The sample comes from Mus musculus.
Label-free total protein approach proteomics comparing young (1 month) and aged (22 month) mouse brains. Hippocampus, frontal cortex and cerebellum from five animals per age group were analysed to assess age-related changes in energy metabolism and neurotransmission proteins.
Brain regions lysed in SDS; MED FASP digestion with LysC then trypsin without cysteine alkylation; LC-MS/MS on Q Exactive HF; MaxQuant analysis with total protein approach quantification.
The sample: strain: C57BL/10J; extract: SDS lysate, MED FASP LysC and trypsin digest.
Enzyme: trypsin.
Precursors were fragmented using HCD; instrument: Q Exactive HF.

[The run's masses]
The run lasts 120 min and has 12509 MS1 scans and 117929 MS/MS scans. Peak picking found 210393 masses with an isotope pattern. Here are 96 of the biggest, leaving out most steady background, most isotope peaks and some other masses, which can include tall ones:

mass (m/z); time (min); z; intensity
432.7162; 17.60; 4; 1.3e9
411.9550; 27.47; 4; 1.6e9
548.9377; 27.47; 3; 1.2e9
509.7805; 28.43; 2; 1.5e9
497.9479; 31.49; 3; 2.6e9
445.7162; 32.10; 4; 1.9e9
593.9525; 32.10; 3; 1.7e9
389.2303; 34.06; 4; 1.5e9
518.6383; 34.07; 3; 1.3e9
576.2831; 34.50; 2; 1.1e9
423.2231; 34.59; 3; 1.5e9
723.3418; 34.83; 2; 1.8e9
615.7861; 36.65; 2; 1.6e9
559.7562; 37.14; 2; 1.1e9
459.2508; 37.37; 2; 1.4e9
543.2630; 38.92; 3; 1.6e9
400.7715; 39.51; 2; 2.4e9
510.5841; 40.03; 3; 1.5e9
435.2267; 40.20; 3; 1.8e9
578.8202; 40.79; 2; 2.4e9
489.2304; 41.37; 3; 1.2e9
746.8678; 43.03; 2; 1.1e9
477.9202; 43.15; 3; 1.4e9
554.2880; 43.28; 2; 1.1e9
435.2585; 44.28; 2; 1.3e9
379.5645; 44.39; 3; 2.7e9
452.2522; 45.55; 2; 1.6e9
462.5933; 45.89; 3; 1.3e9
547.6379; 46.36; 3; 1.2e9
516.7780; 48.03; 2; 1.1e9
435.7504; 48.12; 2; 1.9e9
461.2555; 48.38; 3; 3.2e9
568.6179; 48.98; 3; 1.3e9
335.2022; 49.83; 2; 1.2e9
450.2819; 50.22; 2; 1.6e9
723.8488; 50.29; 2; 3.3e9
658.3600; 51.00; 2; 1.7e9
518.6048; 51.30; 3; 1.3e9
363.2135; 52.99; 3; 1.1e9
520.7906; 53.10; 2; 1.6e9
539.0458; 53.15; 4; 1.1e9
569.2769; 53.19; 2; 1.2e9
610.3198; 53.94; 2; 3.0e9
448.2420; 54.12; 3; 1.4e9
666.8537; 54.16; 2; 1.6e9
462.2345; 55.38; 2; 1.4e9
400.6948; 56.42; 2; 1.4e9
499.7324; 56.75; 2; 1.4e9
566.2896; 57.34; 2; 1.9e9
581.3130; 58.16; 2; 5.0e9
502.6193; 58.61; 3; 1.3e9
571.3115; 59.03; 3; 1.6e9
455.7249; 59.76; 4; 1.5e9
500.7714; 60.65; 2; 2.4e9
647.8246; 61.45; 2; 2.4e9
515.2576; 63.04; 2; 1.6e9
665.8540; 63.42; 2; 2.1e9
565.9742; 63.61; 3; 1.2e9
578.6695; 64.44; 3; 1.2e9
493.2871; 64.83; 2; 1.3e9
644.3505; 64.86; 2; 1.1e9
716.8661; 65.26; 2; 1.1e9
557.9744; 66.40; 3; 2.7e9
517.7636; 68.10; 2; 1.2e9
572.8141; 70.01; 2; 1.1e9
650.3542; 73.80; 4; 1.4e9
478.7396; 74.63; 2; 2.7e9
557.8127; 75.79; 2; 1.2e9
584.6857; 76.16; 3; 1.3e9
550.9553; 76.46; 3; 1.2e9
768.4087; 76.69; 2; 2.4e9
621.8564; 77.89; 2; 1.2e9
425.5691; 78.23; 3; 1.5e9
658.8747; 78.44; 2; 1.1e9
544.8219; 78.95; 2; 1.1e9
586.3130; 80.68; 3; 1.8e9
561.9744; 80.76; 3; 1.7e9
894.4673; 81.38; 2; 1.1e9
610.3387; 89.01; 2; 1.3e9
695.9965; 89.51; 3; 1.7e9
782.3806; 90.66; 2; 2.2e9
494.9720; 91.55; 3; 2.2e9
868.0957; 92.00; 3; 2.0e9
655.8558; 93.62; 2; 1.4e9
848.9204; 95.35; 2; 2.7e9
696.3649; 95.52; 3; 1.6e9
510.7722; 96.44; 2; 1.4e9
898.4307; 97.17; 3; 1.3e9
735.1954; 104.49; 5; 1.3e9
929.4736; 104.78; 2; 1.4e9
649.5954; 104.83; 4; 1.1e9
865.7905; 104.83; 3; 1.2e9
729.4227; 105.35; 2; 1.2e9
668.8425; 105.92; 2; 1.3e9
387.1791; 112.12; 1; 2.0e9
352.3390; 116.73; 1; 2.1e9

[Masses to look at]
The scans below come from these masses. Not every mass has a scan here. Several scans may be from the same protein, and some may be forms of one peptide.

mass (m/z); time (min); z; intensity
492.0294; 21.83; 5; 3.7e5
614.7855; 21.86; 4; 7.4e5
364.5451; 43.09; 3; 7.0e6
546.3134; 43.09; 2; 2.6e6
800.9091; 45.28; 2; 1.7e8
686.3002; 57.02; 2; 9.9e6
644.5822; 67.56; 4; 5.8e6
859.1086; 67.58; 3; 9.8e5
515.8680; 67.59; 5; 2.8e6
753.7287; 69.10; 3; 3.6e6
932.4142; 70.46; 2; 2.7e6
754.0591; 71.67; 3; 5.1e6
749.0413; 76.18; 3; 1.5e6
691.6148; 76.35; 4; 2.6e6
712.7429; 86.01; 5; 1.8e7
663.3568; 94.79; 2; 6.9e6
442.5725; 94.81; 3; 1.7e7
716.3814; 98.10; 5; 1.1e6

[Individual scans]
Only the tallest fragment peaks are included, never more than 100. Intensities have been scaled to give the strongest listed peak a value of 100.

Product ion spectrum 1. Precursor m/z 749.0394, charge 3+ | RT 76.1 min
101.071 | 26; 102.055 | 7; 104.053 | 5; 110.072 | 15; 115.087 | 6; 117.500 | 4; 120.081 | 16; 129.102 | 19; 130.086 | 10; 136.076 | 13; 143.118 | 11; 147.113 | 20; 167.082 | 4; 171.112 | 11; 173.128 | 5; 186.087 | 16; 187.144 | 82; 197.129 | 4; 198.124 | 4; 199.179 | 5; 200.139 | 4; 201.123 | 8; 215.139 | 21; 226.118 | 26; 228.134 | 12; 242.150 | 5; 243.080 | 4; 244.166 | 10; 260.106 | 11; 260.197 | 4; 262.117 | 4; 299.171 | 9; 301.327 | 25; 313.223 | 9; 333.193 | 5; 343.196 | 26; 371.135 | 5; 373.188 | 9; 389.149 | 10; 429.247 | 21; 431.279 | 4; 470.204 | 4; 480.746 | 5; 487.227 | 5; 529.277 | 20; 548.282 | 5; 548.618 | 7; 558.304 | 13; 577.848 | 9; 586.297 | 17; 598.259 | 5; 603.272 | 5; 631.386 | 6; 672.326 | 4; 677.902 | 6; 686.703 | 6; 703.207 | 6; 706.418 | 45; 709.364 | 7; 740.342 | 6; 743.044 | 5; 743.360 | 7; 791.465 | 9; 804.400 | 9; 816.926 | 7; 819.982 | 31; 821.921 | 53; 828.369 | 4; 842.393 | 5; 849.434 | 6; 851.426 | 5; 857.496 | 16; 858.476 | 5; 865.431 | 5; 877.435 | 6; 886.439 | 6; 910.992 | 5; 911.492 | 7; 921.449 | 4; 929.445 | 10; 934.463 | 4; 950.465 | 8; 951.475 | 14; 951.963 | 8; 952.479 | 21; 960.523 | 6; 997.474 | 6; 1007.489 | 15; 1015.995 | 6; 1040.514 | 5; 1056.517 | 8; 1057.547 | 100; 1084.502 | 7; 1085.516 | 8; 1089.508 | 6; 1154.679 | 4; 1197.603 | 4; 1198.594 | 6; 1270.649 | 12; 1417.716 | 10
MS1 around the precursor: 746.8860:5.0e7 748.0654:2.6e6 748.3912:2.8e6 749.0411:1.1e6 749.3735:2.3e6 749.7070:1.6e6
Possible peptides:
- TIQMEPQFGGVPCPETVQRK - 99%
Protein: Spondin-1 (Spon1, Q8VCC9)
Labelled peaks: y1 (147.113), y3 (431.279), y5 (631.386), y7 (857.496), y7++ (429.247), y8++ (480.746), y9 (1057.547), y9++ (529.277), y12 (1270.649), y13 (1417.716), y13++ (709.364), y15++ (821.921), y16++ (886.439), y17++ (951.963), y18++ (1015.995), b2 (215.139), b3 (343.196), b5 (603.272), b10 (1089.508), y1-H2O (129.102), y1-NH3 (130.086), y9-NH3 (1040.514), y16-H2O++ (877.435), y18-NH3++ (1007.489), b2-H2O (197.129), a2 (187.144), parent-H2O+++ (743.044), parent-NH3+++ (743.360), int. TV-CO (173.128), int. PQ-CO (198.124), int. VQ-CO (200.139), int. TV (201.123), int. PQ (226.118), int. VQ (228.134), int. IQ (242.150), int. QM (260.106), int. FGG (262.117), int. QME-H2O (371.135), int. IQM (373.188), int. QME (389.149), int. PQFGG (487.227), int. PQFGGV (586.297), Q immonium (101.071), E immonium (102.055), M immonium (104.053), F immonium (120.081)

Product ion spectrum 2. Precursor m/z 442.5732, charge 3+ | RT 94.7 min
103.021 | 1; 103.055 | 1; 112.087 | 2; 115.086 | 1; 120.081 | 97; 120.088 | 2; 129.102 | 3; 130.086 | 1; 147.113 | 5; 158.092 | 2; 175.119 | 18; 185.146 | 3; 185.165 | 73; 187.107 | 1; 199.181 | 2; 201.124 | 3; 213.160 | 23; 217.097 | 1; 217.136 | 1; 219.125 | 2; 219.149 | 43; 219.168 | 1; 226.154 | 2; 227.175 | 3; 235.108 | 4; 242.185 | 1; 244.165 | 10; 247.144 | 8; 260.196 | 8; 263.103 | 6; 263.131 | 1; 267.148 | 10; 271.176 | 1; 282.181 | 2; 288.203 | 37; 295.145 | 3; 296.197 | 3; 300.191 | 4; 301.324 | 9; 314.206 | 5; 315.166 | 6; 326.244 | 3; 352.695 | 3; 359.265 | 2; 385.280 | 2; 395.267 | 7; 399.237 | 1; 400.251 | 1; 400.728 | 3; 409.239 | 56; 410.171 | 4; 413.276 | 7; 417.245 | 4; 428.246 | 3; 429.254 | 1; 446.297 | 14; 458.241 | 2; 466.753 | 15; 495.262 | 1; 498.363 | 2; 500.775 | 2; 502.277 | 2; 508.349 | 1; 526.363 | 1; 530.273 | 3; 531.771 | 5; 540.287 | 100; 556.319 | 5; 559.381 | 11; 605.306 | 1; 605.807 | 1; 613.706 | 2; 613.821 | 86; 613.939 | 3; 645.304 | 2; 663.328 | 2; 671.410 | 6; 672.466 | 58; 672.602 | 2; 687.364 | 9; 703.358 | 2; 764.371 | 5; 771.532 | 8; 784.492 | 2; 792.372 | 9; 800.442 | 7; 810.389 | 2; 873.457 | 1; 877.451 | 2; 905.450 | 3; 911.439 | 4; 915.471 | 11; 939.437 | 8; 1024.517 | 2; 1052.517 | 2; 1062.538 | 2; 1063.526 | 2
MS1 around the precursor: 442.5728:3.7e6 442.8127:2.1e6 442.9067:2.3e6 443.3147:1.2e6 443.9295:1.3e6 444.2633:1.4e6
Possible peptides:
- VFFDLMREIR - 99%
Protein: Ras-related protein Ral-A (Rala, P63321) (or a close relative)
Labelled peaks: y1 (175.119), y2 (288.203), y3 (417.245), y5++ (352.695), y6++ (409.239), y7++ (466.753), y8++ (540.287), y9++ (613.821), b2 (247.144), y1-NH3 (158.092), y2-NH3 (271.176), y3-H2O (399.237), y4-NH3 (556.319), y5-NH3 (687.364), y6-NH3 (800.442), y6-NH3++ (400.728), y7-NH3 (915.471), y7-NH3++ (458.241), y8-NH3 (1062.538), y8-NH3++ (531.771), y9-NH3++ (605.306), a2 (219.149), int. FD-CO (235.108), int. FD (263.103), int. FF-CO (267.148), int. FF (295.145), int. FFD (410.171), int. LMRE (530.273), R-NH3 immonium (112.087), F immonium (120.081), y9-NH3++ M+1 (605.807)

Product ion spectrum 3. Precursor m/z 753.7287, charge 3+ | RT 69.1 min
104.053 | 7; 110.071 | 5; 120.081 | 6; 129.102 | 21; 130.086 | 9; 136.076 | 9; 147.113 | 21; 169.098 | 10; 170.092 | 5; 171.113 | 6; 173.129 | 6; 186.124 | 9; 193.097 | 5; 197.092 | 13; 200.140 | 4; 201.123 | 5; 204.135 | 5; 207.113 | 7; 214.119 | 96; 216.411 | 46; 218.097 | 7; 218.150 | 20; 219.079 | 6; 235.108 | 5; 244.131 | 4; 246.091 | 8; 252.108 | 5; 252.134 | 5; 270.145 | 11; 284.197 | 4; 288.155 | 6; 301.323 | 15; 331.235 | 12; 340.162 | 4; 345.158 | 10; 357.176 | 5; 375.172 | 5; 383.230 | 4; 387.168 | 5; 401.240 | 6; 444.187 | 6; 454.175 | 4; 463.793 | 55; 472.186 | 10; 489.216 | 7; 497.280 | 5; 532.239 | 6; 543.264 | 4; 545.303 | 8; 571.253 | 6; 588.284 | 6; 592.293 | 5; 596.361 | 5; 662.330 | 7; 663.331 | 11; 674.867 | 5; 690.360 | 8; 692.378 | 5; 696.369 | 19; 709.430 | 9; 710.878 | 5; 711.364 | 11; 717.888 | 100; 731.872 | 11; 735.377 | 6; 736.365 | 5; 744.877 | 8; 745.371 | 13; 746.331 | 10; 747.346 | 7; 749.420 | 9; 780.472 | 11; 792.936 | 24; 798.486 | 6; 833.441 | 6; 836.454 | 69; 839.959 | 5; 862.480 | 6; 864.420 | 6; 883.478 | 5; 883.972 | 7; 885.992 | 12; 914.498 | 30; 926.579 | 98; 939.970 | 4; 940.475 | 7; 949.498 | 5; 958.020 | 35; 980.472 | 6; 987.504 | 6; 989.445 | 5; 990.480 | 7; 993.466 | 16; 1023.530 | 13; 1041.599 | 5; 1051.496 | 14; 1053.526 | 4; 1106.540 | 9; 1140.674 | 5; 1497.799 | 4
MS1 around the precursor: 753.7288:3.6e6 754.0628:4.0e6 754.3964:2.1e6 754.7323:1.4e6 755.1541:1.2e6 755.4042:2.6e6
Possible peptides:
- VNMSGVSSSNGVVDPRATAVLAK - 99%
Protein: Ubiquitin-conjugating enzyme E2 variant 1 (Ube2v1, Q9CZY3)
Labelled peaks: y1 (147.113), y2 (218.150), y3 (331.235), y9 (926.579), y9++ (463.793), y10 (1041.599), y11 (1140.674), y15++ (749.420), y16++ (792.936), y17++ (836.454), y18++ (885.992), y19++ (914.498), y20++ (958.020), y21++ (1023.530), b2 (214.119), b3 (345.158), b5 (489.216), b6 (588.284), y1-H2O (129.102), y1-NH3 (130.086), y2-H2O (200.140), y2-NH3 (201.123), y20-NH3++ (949.498), b2-NH3 (197.092), b5-NH3 (472.186), b6-NH3 (571.253), a2 (186.124), int. AV (171.113), int. NM-CO (218.097), int. MS (219.079), int. SGV (244.131), int. NM (246.091), int. AVL (284.197), int. MSGV (375.172), int. PRATA (497.280), M immonium (104.053)
Likely interfering peptide: ISSLLEEQFQQGK [z=2] - y2 (204.135), b3 (288.155), b4 (401.240), y6 (735.377), y7 (864.420), y8 (993.466)

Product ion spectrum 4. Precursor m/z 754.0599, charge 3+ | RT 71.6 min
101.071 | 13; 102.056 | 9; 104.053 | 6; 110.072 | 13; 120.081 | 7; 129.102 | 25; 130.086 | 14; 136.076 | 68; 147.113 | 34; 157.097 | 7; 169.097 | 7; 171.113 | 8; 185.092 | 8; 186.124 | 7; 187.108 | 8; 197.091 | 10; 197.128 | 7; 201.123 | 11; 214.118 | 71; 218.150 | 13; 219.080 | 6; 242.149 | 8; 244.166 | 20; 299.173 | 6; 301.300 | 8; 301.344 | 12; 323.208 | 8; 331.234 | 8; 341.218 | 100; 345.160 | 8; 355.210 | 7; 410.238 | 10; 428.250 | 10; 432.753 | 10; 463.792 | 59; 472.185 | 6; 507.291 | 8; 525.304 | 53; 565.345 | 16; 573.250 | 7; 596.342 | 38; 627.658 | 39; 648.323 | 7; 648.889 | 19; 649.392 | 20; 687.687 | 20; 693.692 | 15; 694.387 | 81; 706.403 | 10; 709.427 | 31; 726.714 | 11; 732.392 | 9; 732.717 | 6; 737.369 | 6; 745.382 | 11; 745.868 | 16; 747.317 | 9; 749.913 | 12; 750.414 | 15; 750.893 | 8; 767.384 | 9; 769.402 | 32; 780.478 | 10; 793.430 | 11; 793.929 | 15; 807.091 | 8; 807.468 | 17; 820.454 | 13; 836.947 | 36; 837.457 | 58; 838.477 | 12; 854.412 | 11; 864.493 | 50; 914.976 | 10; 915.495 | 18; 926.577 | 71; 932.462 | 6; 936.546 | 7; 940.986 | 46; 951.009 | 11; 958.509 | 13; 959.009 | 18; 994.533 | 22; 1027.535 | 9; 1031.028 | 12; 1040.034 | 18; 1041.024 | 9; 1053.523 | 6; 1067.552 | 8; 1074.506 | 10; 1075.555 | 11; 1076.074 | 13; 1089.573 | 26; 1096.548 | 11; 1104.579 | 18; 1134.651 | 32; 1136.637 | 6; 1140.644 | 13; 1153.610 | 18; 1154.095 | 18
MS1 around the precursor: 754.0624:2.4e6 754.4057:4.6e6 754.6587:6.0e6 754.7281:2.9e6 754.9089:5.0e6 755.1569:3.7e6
Relative to scan 3, the neutral mass is about 0.99 Da heavier. Shared peaks include that scan's b2, b3, y1, y2, y3, y9 and y9++. Shifted by that mass, divided by the ion's charge: scan 3's y15++ to 749.913, y16++ to 793.430, y17++ to 836.947, y20++ to 958.509.
Possible peptides:
- VNMSGVSSSN(deam)GVVDPRATAVLAK - 98%
Protein: Ubiquitin-conjugating enzyme E2 variant 1 (Ube2v1, Q9CZY3)
Labelled peaks: y1 (147.113), y2 (218.150), y3 (331.234), y9 (926.577), y9++ (463.792), y13++ (648.889), y14++ (706.403), y15++ (749.913), y16++ (793.430), y17++ (836.947), y20++ (958.509), b2 (214.118), b3 (345.160), y1-H2O (129.102), y1-NH3 (130.086), y2-NH3 (201.123), b2-NH3 (197.091), b5-NH3 (472.185), a2 (186.124), M immonium (104.053), y13++ M+1 (649.392), y15++ M+1 (750.414), y16++ M+1 (793.929), y20++ M+1 (959.009)

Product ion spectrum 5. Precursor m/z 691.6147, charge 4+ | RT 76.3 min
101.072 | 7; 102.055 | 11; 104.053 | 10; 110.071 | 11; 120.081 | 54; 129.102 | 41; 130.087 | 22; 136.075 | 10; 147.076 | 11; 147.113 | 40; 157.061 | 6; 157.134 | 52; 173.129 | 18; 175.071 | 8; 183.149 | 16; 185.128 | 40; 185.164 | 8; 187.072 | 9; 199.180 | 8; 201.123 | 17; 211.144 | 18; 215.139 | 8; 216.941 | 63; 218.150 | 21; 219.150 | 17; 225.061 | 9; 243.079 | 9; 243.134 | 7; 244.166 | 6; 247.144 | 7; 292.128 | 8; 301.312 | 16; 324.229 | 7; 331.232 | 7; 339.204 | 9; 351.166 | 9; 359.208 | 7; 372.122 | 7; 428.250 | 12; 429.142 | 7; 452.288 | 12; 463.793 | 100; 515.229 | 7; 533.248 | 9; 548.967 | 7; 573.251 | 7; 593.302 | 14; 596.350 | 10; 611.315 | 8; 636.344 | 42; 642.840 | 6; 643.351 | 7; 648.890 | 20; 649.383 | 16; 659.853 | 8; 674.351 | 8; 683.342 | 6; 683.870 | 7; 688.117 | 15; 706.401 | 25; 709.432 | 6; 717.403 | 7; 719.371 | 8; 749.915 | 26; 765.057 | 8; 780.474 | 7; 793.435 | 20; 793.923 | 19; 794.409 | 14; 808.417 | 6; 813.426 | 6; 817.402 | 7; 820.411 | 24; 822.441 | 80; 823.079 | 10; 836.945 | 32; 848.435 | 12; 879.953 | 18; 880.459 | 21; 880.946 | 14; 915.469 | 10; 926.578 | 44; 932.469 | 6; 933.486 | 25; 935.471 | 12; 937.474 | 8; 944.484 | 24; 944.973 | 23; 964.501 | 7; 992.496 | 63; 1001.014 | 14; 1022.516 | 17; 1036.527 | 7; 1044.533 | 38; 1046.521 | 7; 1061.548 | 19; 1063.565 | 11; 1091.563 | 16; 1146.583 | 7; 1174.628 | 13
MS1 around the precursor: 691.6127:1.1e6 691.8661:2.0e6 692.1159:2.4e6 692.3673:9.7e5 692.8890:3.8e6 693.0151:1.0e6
Relative to scan 4, this peptide measures about 503.27 Da heavier. The peaks in common include that scan's y3, y9, y9++, y13++, y14++, y15++, y16++ and y17++. Shifted by that mass: that scan's b2 to 717.403 (b6 here), b3 to 848.435 (b7 here).
Possible peptides:
- FVTRVNMSGVSSSN(deam)GVVDPRATAVLAK - 95%
Protein: Ubiquitin-conjugating enzyme E2 variant 1 (Ube2v1, Q9CZY3)
Labelled peaks: y1 (147.113), y2 (218.150), y3 (331.232), y9 (926.578), y9++ (463.793), y13++ (648.890), y14++ (706.401), y15++ (749.915), y16++ (793.435), y17++ (836.945), b2 (247.144), b6 (717.403), b6++ (359.208), b7 (848.435), b8 (935.471), b9 (992.496), b10 (1091.563), y1-H2O (129.102), y1-NH3 (130.087), y2-NH3 (201.123), a2 (219.150), a9 (964.501), a10 (1063.565), int. PRATAV (596.350), M immonium (104.053), F immonium (120.081)

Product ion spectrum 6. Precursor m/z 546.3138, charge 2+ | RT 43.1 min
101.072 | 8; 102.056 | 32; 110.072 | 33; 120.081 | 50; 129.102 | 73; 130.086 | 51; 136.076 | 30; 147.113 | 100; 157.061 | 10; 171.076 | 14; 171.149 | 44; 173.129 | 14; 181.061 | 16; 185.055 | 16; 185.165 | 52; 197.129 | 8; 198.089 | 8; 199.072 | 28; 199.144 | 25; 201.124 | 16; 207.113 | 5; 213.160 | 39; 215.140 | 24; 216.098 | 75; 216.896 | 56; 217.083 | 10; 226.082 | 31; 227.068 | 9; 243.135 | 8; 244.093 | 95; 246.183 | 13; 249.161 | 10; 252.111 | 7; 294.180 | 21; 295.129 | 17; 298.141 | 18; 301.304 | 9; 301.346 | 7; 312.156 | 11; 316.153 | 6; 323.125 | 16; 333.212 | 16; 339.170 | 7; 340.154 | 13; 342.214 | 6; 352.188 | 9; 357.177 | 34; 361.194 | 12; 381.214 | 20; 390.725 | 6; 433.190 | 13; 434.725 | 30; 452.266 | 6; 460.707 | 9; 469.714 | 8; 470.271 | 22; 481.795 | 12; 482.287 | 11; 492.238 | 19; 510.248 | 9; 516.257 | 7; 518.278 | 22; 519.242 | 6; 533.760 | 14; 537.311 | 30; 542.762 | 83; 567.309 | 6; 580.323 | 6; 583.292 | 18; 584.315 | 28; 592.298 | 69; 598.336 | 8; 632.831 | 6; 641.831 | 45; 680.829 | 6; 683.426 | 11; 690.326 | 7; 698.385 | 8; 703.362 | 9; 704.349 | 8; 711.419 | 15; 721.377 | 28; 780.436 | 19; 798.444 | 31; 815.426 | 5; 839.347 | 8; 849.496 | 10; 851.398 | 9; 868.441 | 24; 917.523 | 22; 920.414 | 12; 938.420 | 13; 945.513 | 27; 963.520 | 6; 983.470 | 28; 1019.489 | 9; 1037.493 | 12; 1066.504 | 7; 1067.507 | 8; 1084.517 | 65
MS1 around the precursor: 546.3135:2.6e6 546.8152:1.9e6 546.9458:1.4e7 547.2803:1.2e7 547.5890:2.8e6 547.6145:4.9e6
Possible peptides:
- ELARQISFK - 99%
Protein: Ubiquitin-conjugating enzyme E2 J1 (Ube2j1, Q9JJZ4)
Labelled peaks: y1 (147.113), y2 (294.180), y3 (381.214), y7 (849.496), y8++ (481.795), b2 (243.135), b4 (470.271), b5 (598.336), b6 (711.419), b7 (798.444), b8 (945.513), y1-H2O (129.102), y1-NH3 (130.086), b4-H2O (452.266), b5-H2O (580.323), b7-H2O (780.436), b7-H2O++ (390.725), a1 (102.056), a2 (215.140), a6 (683.426), a8 (917.523), parent-H2O++ (537.311), Q immonium (101.072), F immonium (120.081)
Likely interfering peptide: NEIVVTDFHNHSVK [z=3] - b2 (244.093), y2 (246.183), y3 (333.212), b3 (357.177), y5 (584.315), y6 (721.377), y7 (868.441), y8 (983.470), y9 (1084.517)

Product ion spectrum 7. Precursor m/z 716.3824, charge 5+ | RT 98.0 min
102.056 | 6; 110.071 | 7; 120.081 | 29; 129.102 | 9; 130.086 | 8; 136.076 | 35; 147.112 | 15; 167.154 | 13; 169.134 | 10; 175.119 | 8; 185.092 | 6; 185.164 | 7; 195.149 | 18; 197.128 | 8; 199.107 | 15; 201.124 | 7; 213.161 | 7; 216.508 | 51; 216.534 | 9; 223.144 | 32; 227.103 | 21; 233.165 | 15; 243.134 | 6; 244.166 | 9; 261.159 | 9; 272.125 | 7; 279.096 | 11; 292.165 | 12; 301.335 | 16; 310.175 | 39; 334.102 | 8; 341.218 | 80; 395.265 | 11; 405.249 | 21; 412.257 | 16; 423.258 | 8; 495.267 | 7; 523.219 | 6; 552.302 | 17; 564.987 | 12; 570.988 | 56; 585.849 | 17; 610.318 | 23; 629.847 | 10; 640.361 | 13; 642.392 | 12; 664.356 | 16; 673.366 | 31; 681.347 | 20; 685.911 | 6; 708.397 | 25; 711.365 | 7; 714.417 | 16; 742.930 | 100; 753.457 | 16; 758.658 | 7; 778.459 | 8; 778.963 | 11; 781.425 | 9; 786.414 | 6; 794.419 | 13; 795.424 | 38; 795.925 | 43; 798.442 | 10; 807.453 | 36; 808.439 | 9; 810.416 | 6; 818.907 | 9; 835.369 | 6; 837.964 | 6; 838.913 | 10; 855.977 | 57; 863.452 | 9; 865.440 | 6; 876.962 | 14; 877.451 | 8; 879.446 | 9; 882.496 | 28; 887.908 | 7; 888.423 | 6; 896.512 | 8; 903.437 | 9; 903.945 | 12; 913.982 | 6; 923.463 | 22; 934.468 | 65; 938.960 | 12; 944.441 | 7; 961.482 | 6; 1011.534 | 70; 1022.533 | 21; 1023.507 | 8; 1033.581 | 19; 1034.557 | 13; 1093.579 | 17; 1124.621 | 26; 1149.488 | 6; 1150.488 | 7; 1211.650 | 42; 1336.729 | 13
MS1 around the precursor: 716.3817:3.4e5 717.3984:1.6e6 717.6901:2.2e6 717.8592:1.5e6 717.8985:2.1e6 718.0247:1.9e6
Possible peptides:
- IRPLTSLDHPQSPFYDPEGGSITQVARVVIER - 90%
Protein: Spondin-1 (Spon1, Q8VCC9)
Labelled peaks: y1 (175.119), y10++ (585.849), y11++ (642.392), y12++ (685.911), y13++ (714.417), y14++ (742.930), y15++ (807.453), y16++ (855.977), y16+++ (570.988), b8 (896.512), b9 (1033.581), b11++ (629.847), b12++ (673.366), b14++ (795.424), b15++ (876.962), b16++ (934.468), y15-H2O++ (798.442), b12-H2O++ (664.356), b14-H2O++ (786.414), int. PFYD (523.219), E immonium (102.056), H immonium (110.071), F immonium (120.081), Y immonium (136.076), b14++ M+1 (795.925)

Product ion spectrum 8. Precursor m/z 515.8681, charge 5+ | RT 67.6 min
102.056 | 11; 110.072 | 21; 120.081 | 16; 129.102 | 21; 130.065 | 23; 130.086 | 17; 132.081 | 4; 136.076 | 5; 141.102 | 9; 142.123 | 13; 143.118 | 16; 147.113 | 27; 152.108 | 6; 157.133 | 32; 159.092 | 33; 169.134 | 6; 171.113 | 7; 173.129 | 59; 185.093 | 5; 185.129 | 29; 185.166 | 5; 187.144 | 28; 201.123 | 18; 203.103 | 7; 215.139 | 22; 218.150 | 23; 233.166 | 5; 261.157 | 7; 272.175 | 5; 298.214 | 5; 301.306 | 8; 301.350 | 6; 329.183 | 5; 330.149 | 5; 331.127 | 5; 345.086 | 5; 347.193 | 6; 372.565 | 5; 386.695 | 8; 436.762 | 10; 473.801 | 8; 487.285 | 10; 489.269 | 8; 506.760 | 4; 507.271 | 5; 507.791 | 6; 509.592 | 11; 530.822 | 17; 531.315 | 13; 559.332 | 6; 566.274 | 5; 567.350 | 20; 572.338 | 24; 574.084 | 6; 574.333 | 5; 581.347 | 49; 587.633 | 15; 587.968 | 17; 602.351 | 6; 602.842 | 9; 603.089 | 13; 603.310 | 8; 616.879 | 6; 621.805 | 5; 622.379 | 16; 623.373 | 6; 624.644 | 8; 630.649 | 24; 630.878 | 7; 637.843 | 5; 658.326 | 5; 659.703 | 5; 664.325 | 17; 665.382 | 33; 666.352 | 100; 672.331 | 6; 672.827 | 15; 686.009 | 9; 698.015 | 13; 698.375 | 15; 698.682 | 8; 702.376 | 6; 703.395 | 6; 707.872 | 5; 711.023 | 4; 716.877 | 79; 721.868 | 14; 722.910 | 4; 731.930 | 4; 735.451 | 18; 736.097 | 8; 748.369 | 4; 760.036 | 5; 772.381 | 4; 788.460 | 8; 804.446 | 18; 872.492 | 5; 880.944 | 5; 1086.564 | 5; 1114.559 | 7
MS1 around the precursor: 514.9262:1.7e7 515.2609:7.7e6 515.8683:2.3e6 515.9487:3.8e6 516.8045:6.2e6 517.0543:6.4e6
Possible peptides:
- IAIWTTECENRDAVTHIGRVYK - 99%
Protein: Eukaryotic translation initiation factor 4E (Eif4e, P63073)
Labelled peaks: y1 (147.113), y5 (622.379), y6 (735.451), y7++ (436.762), y8++ (487.285), y10++ (572.338), y15++ (880.944), y15+++ (587.633), y16+++ (630.649), y17+++ (664.325), y18+++ (698.015), y19+++ (760.036), b2 (185.129), b3 (298.214), y1-H2O (129.102), y1-NH3 (130.086), a2 (157.133), E immonium (102.056), H immonium (110.072), Y immonium (136.076), W immonium (159.092), y15+++ M+1 (587.968)
Likely interfering peptide: RPPVLRAGVNTVTTLVENK [z=4] - y2 (261.157), y4 (489.269), y5 (602.351), y6 (703.395), y7 (804.446)

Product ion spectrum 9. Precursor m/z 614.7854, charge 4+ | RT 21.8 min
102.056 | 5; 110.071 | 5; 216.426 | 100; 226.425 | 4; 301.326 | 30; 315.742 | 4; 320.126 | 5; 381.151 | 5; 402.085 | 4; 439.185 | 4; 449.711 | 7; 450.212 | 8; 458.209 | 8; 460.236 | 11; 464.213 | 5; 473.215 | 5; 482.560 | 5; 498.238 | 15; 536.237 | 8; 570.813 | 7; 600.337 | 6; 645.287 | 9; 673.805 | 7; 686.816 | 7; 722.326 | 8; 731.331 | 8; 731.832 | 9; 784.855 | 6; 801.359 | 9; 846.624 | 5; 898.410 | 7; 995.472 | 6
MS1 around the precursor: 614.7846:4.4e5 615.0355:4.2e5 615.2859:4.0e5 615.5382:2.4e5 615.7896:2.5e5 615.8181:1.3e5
Possible peptides:
- AGHDYHVRSEHTAPPPEDPTDK - 90%
Protein: Zinc finger protein 512B (Zfp512b, B7ZCR6)
Labelled peaks: y4 (460.236), y7 (801.359), y8 (898.410), y8++ (449.711), y9 (995.472), y9++ (498.238), b4 (381.151), b11++ (645.287), b12+++ (464.213), b13++ (731.331), b12-H2O++ (686.816), b13-H2O++ (722.326), int. PPPED (536.237), E immonium (102.056), H immonium (110.071), y8++ M+1 (450.212), b13++ M+1 (731.832)

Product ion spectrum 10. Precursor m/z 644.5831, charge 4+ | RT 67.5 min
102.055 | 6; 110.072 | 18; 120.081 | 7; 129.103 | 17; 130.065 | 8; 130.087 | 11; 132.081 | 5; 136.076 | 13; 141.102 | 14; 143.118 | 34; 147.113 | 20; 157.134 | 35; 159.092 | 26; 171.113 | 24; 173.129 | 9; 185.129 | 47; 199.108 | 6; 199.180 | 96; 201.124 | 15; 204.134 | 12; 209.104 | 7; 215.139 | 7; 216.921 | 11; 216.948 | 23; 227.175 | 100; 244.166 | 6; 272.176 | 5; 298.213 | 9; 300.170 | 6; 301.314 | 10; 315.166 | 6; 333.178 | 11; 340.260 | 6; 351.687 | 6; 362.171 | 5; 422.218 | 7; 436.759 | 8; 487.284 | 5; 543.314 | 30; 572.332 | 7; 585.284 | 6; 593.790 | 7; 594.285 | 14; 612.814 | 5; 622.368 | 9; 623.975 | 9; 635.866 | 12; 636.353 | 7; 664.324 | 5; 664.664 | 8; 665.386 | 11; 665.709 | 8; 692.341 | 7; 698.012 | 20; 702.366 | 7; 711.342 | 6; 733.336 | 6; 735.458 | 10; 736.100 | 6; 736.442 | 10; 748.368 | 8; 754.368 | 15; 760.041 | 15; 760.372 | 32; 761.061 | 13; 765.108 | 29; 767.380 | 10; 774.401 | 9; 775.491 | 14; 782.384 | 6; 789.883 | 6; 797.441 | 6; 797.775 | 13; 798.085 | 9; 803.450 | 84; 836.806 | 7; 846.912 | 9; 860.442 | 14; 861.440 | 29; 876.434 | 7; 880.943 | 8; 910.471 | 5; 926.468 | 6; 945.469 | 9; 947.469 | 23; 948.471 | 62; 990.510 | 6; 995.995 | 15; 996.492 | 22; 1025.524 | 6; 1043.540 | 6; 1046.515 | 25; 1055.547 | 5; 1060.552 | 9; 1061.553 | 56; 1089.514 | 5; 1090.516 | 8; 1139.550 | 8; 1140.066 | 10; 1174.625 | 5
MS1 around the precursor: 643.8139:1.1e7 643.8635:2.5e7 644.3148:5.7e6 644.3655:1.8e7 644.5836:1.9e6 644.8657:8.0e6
The same neutral mass as scan 8, in a different charge state and at about the same time. Shared peaks include scan 8's y6, y7++, y8++, y10++, y15++, y17+++, y18+++ and y19+++.
Possible peptides:
- IAIWTTECENRDAVTHIGRVYK - 99%
Protein: Eukaryotic translation initiation factor 4E (Eif4e, P63073)
Labelled peaks: y1 (147.113), y5 (622.368), y6 (735.458), y7++ (436.759), y8++ (487.284), y10++ (572.332), y15++ (880.943), y16++ (945.469), y17++ (995.995), y17+++ (664.324), y18++ (1046.515), y18+++ (698.012), y19++ (1139.550), y19+++ (760.041), b2 (185.129), b3 (298.213), y1-H2O (129.103), y1-NH3 (130.087), a2 (157.134), E immonium (102.055), H immonium (110.072), Y immonium (136.076), W immonium (159.092), y17+++ M+1 (664.664), y19+++ M+1 (760.372), y17++ M+1 (996.492)

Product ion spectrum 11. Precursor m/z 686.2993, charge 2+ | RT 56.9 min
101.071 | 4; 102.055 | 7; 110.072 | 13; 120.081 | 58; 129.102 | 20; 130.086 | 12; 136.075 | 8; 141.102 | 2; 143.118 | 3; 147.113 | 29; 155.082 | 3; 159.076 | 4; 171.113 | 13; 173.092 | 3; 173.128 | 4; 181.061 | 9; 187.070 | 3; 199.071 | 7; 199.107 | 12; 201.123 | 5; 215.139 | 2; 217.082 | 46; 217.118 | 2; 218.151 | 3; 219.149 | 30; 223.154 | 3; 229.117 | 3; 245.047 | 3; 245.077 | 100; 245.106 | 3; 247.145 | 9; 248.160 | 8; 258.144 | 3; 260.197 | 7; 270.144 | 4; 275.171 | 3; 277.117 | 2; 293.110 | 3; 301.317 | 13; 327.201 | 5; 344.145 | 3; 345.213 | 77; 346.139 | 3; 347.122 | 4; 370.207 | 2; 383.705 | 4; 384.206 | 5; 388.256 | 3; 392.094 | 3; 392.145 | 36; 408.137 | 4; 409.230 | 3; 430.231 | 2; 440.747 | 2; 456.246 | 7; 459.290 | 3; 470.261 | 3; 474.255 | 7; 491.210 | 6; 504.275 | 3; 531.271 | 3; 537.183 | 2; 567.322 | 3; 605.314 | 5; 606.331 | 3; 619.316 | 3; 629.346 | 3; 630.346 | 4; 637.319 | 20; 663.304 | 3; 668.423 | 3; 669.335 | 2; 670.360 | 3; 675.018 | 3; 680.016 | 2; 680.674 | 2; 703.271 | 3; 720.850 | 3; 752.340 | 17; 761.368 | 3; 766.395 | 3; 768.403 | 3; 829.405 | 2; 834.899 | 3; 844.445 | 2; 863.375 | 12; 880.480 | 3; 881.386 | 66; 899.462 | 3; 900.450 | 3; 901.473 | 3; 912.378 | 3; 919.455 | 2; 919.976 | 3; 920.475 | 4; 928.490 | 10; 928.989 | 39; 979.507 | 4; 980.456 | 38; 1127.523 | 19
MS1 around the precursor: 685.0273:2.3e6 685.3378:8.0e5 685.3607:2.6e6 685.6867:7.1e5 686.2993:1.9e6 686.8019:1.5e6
Possible peptides:
- DEFVEDYEPTK - 99%
Protein: Ras-related protein Ral-A (Rala, P63321) (or a close relative)
Labelled peaks: y1 (147.113), y2 (248.160), y3 (345.213), y4 (474.255), y5 (637.319), y6 (752.340), y7 (881.386), y8 (980.456), y9 (1127.523), b2 (245.077), b3 (392.145), b4 (491.210), y1-H2O (129.102), y1-NH3 (130.086), y3-H2O (327.201), y4-H2O (456.246), y7-H2O (863.375), a2 (217.082), int. PT-CO (171.113), int. PT (199.107), int. VE-CO (201.123), int. FV-CO (219.149), int. VE (229.117), int. FV (247.145), int. EF (277.117), int. YE (293.110), int. VED (344.145), int. EDY (408.137), int. EDYE (537.183), E immonium (102.055), F immonium (120.081), Y immonium (136.075)

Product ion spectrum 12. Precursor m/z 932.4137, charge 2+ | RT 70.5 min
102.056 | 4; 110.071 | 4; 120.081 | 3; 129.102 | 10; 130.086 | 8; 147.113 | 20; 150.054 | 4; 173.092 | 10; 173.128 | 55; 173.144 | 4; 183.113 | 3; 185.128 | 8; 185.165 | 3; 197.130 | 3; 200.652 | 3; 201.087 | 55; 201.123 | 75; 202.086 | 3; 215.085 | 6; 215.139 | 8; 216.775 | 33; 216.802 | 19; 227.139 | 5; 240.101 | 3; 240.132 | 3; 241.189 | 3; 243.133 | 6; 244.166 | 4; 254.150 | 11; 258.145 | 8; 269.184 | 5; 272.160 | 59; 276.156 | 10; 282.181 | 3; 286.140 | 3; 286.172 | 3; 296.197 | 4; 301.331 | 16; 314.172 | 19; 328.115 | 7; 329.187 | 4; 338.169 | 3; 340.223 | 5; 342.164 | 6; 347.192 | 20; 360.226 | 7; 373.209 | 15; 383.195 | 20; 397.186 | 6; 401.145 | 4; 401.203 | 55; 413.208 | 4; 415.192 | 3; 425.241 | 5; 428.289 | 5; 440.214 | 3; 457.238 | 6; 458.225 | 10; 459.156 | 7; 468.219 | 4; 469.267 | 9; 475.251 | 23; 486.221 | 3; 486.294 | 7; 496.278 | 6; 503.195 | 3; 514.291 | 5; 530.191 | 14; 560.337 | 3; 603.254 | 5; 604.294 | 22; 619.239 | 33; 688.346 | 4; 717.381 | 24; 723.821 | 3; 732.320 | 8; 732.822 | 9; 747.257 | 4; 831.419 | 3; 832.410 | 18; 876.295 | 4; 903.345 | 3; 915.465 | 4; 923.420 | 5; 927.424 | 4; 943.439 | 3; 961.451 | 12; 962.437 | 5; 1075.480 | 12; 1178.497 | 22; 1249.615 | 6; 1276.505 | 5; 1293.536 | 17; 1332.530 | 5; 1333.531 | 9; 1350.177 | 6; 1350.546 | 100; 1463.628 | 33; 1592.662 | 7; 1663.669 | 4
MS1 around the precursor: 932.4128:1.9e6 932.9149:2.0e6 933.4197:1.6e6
Possible peptides:
- SLAELGDCNEDLEQAEK - 99%
Protein: Spondin-1 (Spon1, Q8VCC9)
Labelled peaks: y1 (147.113), y2 (276.156), y3 (347.192), y4 (475.251), y5 (604.294), y6 (717.381), y7 (832.410), y8 (961.451), y9 (1075.480), y10 (1178.497), y11 (1293.536), y12 (1350.546), y13 (1463.628), y13++ (732.320), y14 (1592.662), b2 (201.123), b3 (272.160), b4 (401.203), b5 (514.291), y1-H2O (129.102), y1-NH3 (130.086), y2-H2O (258.145), y3-H2O (329.187), y4-H2O (457.238), y4-NH3 (458.225), y8-H2O (943.439), y11-NH3 (1276.505), y12-H2O (1332.530), y12-NH3 (1333.531), b2-H2O (183.113), b3-H2O (254.150), b4-H2O (383.195), b5-H2O (496.278), a2 (173.128), a3 (244.166), a4 (373.209), a5 (486.294), parent-H2O++ (923.420), int. AE-CO (173.092), int. LA (185.128), int. AE (201.087), int. EL-CO (215.139), int. EL (243.133), int. LGD (286.140), int. LAE (314.172), int. DLEQ (486.221), E immonium (102.056), y13++ M+1 (732.822)

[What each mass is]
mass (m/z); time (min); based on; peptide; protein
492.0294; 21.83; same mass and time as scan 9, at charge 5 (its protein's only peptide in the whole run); AGHDYHVRSEHTAPPPEDPTDK; Zfp512b (rests on one peptide)
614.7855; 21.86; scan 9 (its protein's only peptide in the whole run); AGHDYHVRSEHTAPPPEDPTDK; Zfp512b (rests on one peptide)
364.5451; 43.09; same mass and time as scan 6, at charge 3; ELARQISFK; Ube2j1
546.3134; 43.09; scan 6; ELARQISFK; Ube2j1
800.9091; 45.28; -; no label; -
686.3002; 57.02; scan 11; DEFVEDYEPTK; Rala (or a close relative)
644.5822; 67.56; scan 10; IAIWTTECENRDAVTHIGRVYK; Eif4e
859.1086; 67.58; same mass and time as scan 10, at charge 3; IAIWTTECENRDAVTHIGRVYK; Eif4e
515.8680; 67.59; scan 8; IAIWTTECENRDAVTHIGRVYK; Eif4e
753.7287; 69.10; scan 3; VNMSGVSSSNGVVDPRATAVLAK; Ube2v1
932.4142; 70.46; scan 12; SLAELGDCNEDLEQAEK; Spon1
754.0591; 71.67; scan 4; VNMSGVSSSN(deam)GVVDPRATAVLAK; Ube2v1
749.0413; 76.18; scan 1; TIQMEPQFGGVPCPETVQRK; Spon1
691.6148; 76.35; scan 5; FVTRVNMSGVSSSN(deam)GVVDPRATAVLAK; Ube2v1
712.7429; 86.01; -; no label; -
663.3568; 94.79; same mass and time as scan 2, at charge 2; VFFDLMREIR; Rala (or a close relative)
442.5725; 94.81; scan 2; VFFDLMREIR; Rala (or a close relative)
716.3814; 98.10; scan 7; IRPLTSLDHPQSPFYDPEGGSITQVARVVIER; Spon1

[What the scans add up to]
- Scans 1, 7 and 12: 3 peptides of Spondin-1 (Spon1, Q8VCC9). These scans cover residues 376-407, 643-659 and 694-713 of its 807 residues.
- Scans 2 and 11: 2 peptides of Ras-related protein Ral-A (Rala, P63321). These scans cover residues 37-47 and 167-176 of its 206 residues. Each could also come from a close relative.
- Scans 3, 4 and 5: 2 peptides of Ubiquitin-conjugating enzyme E2 variant 1 (Ube2v1, Q9CZY3). These scans cover residues 84-110 of its 147 residues.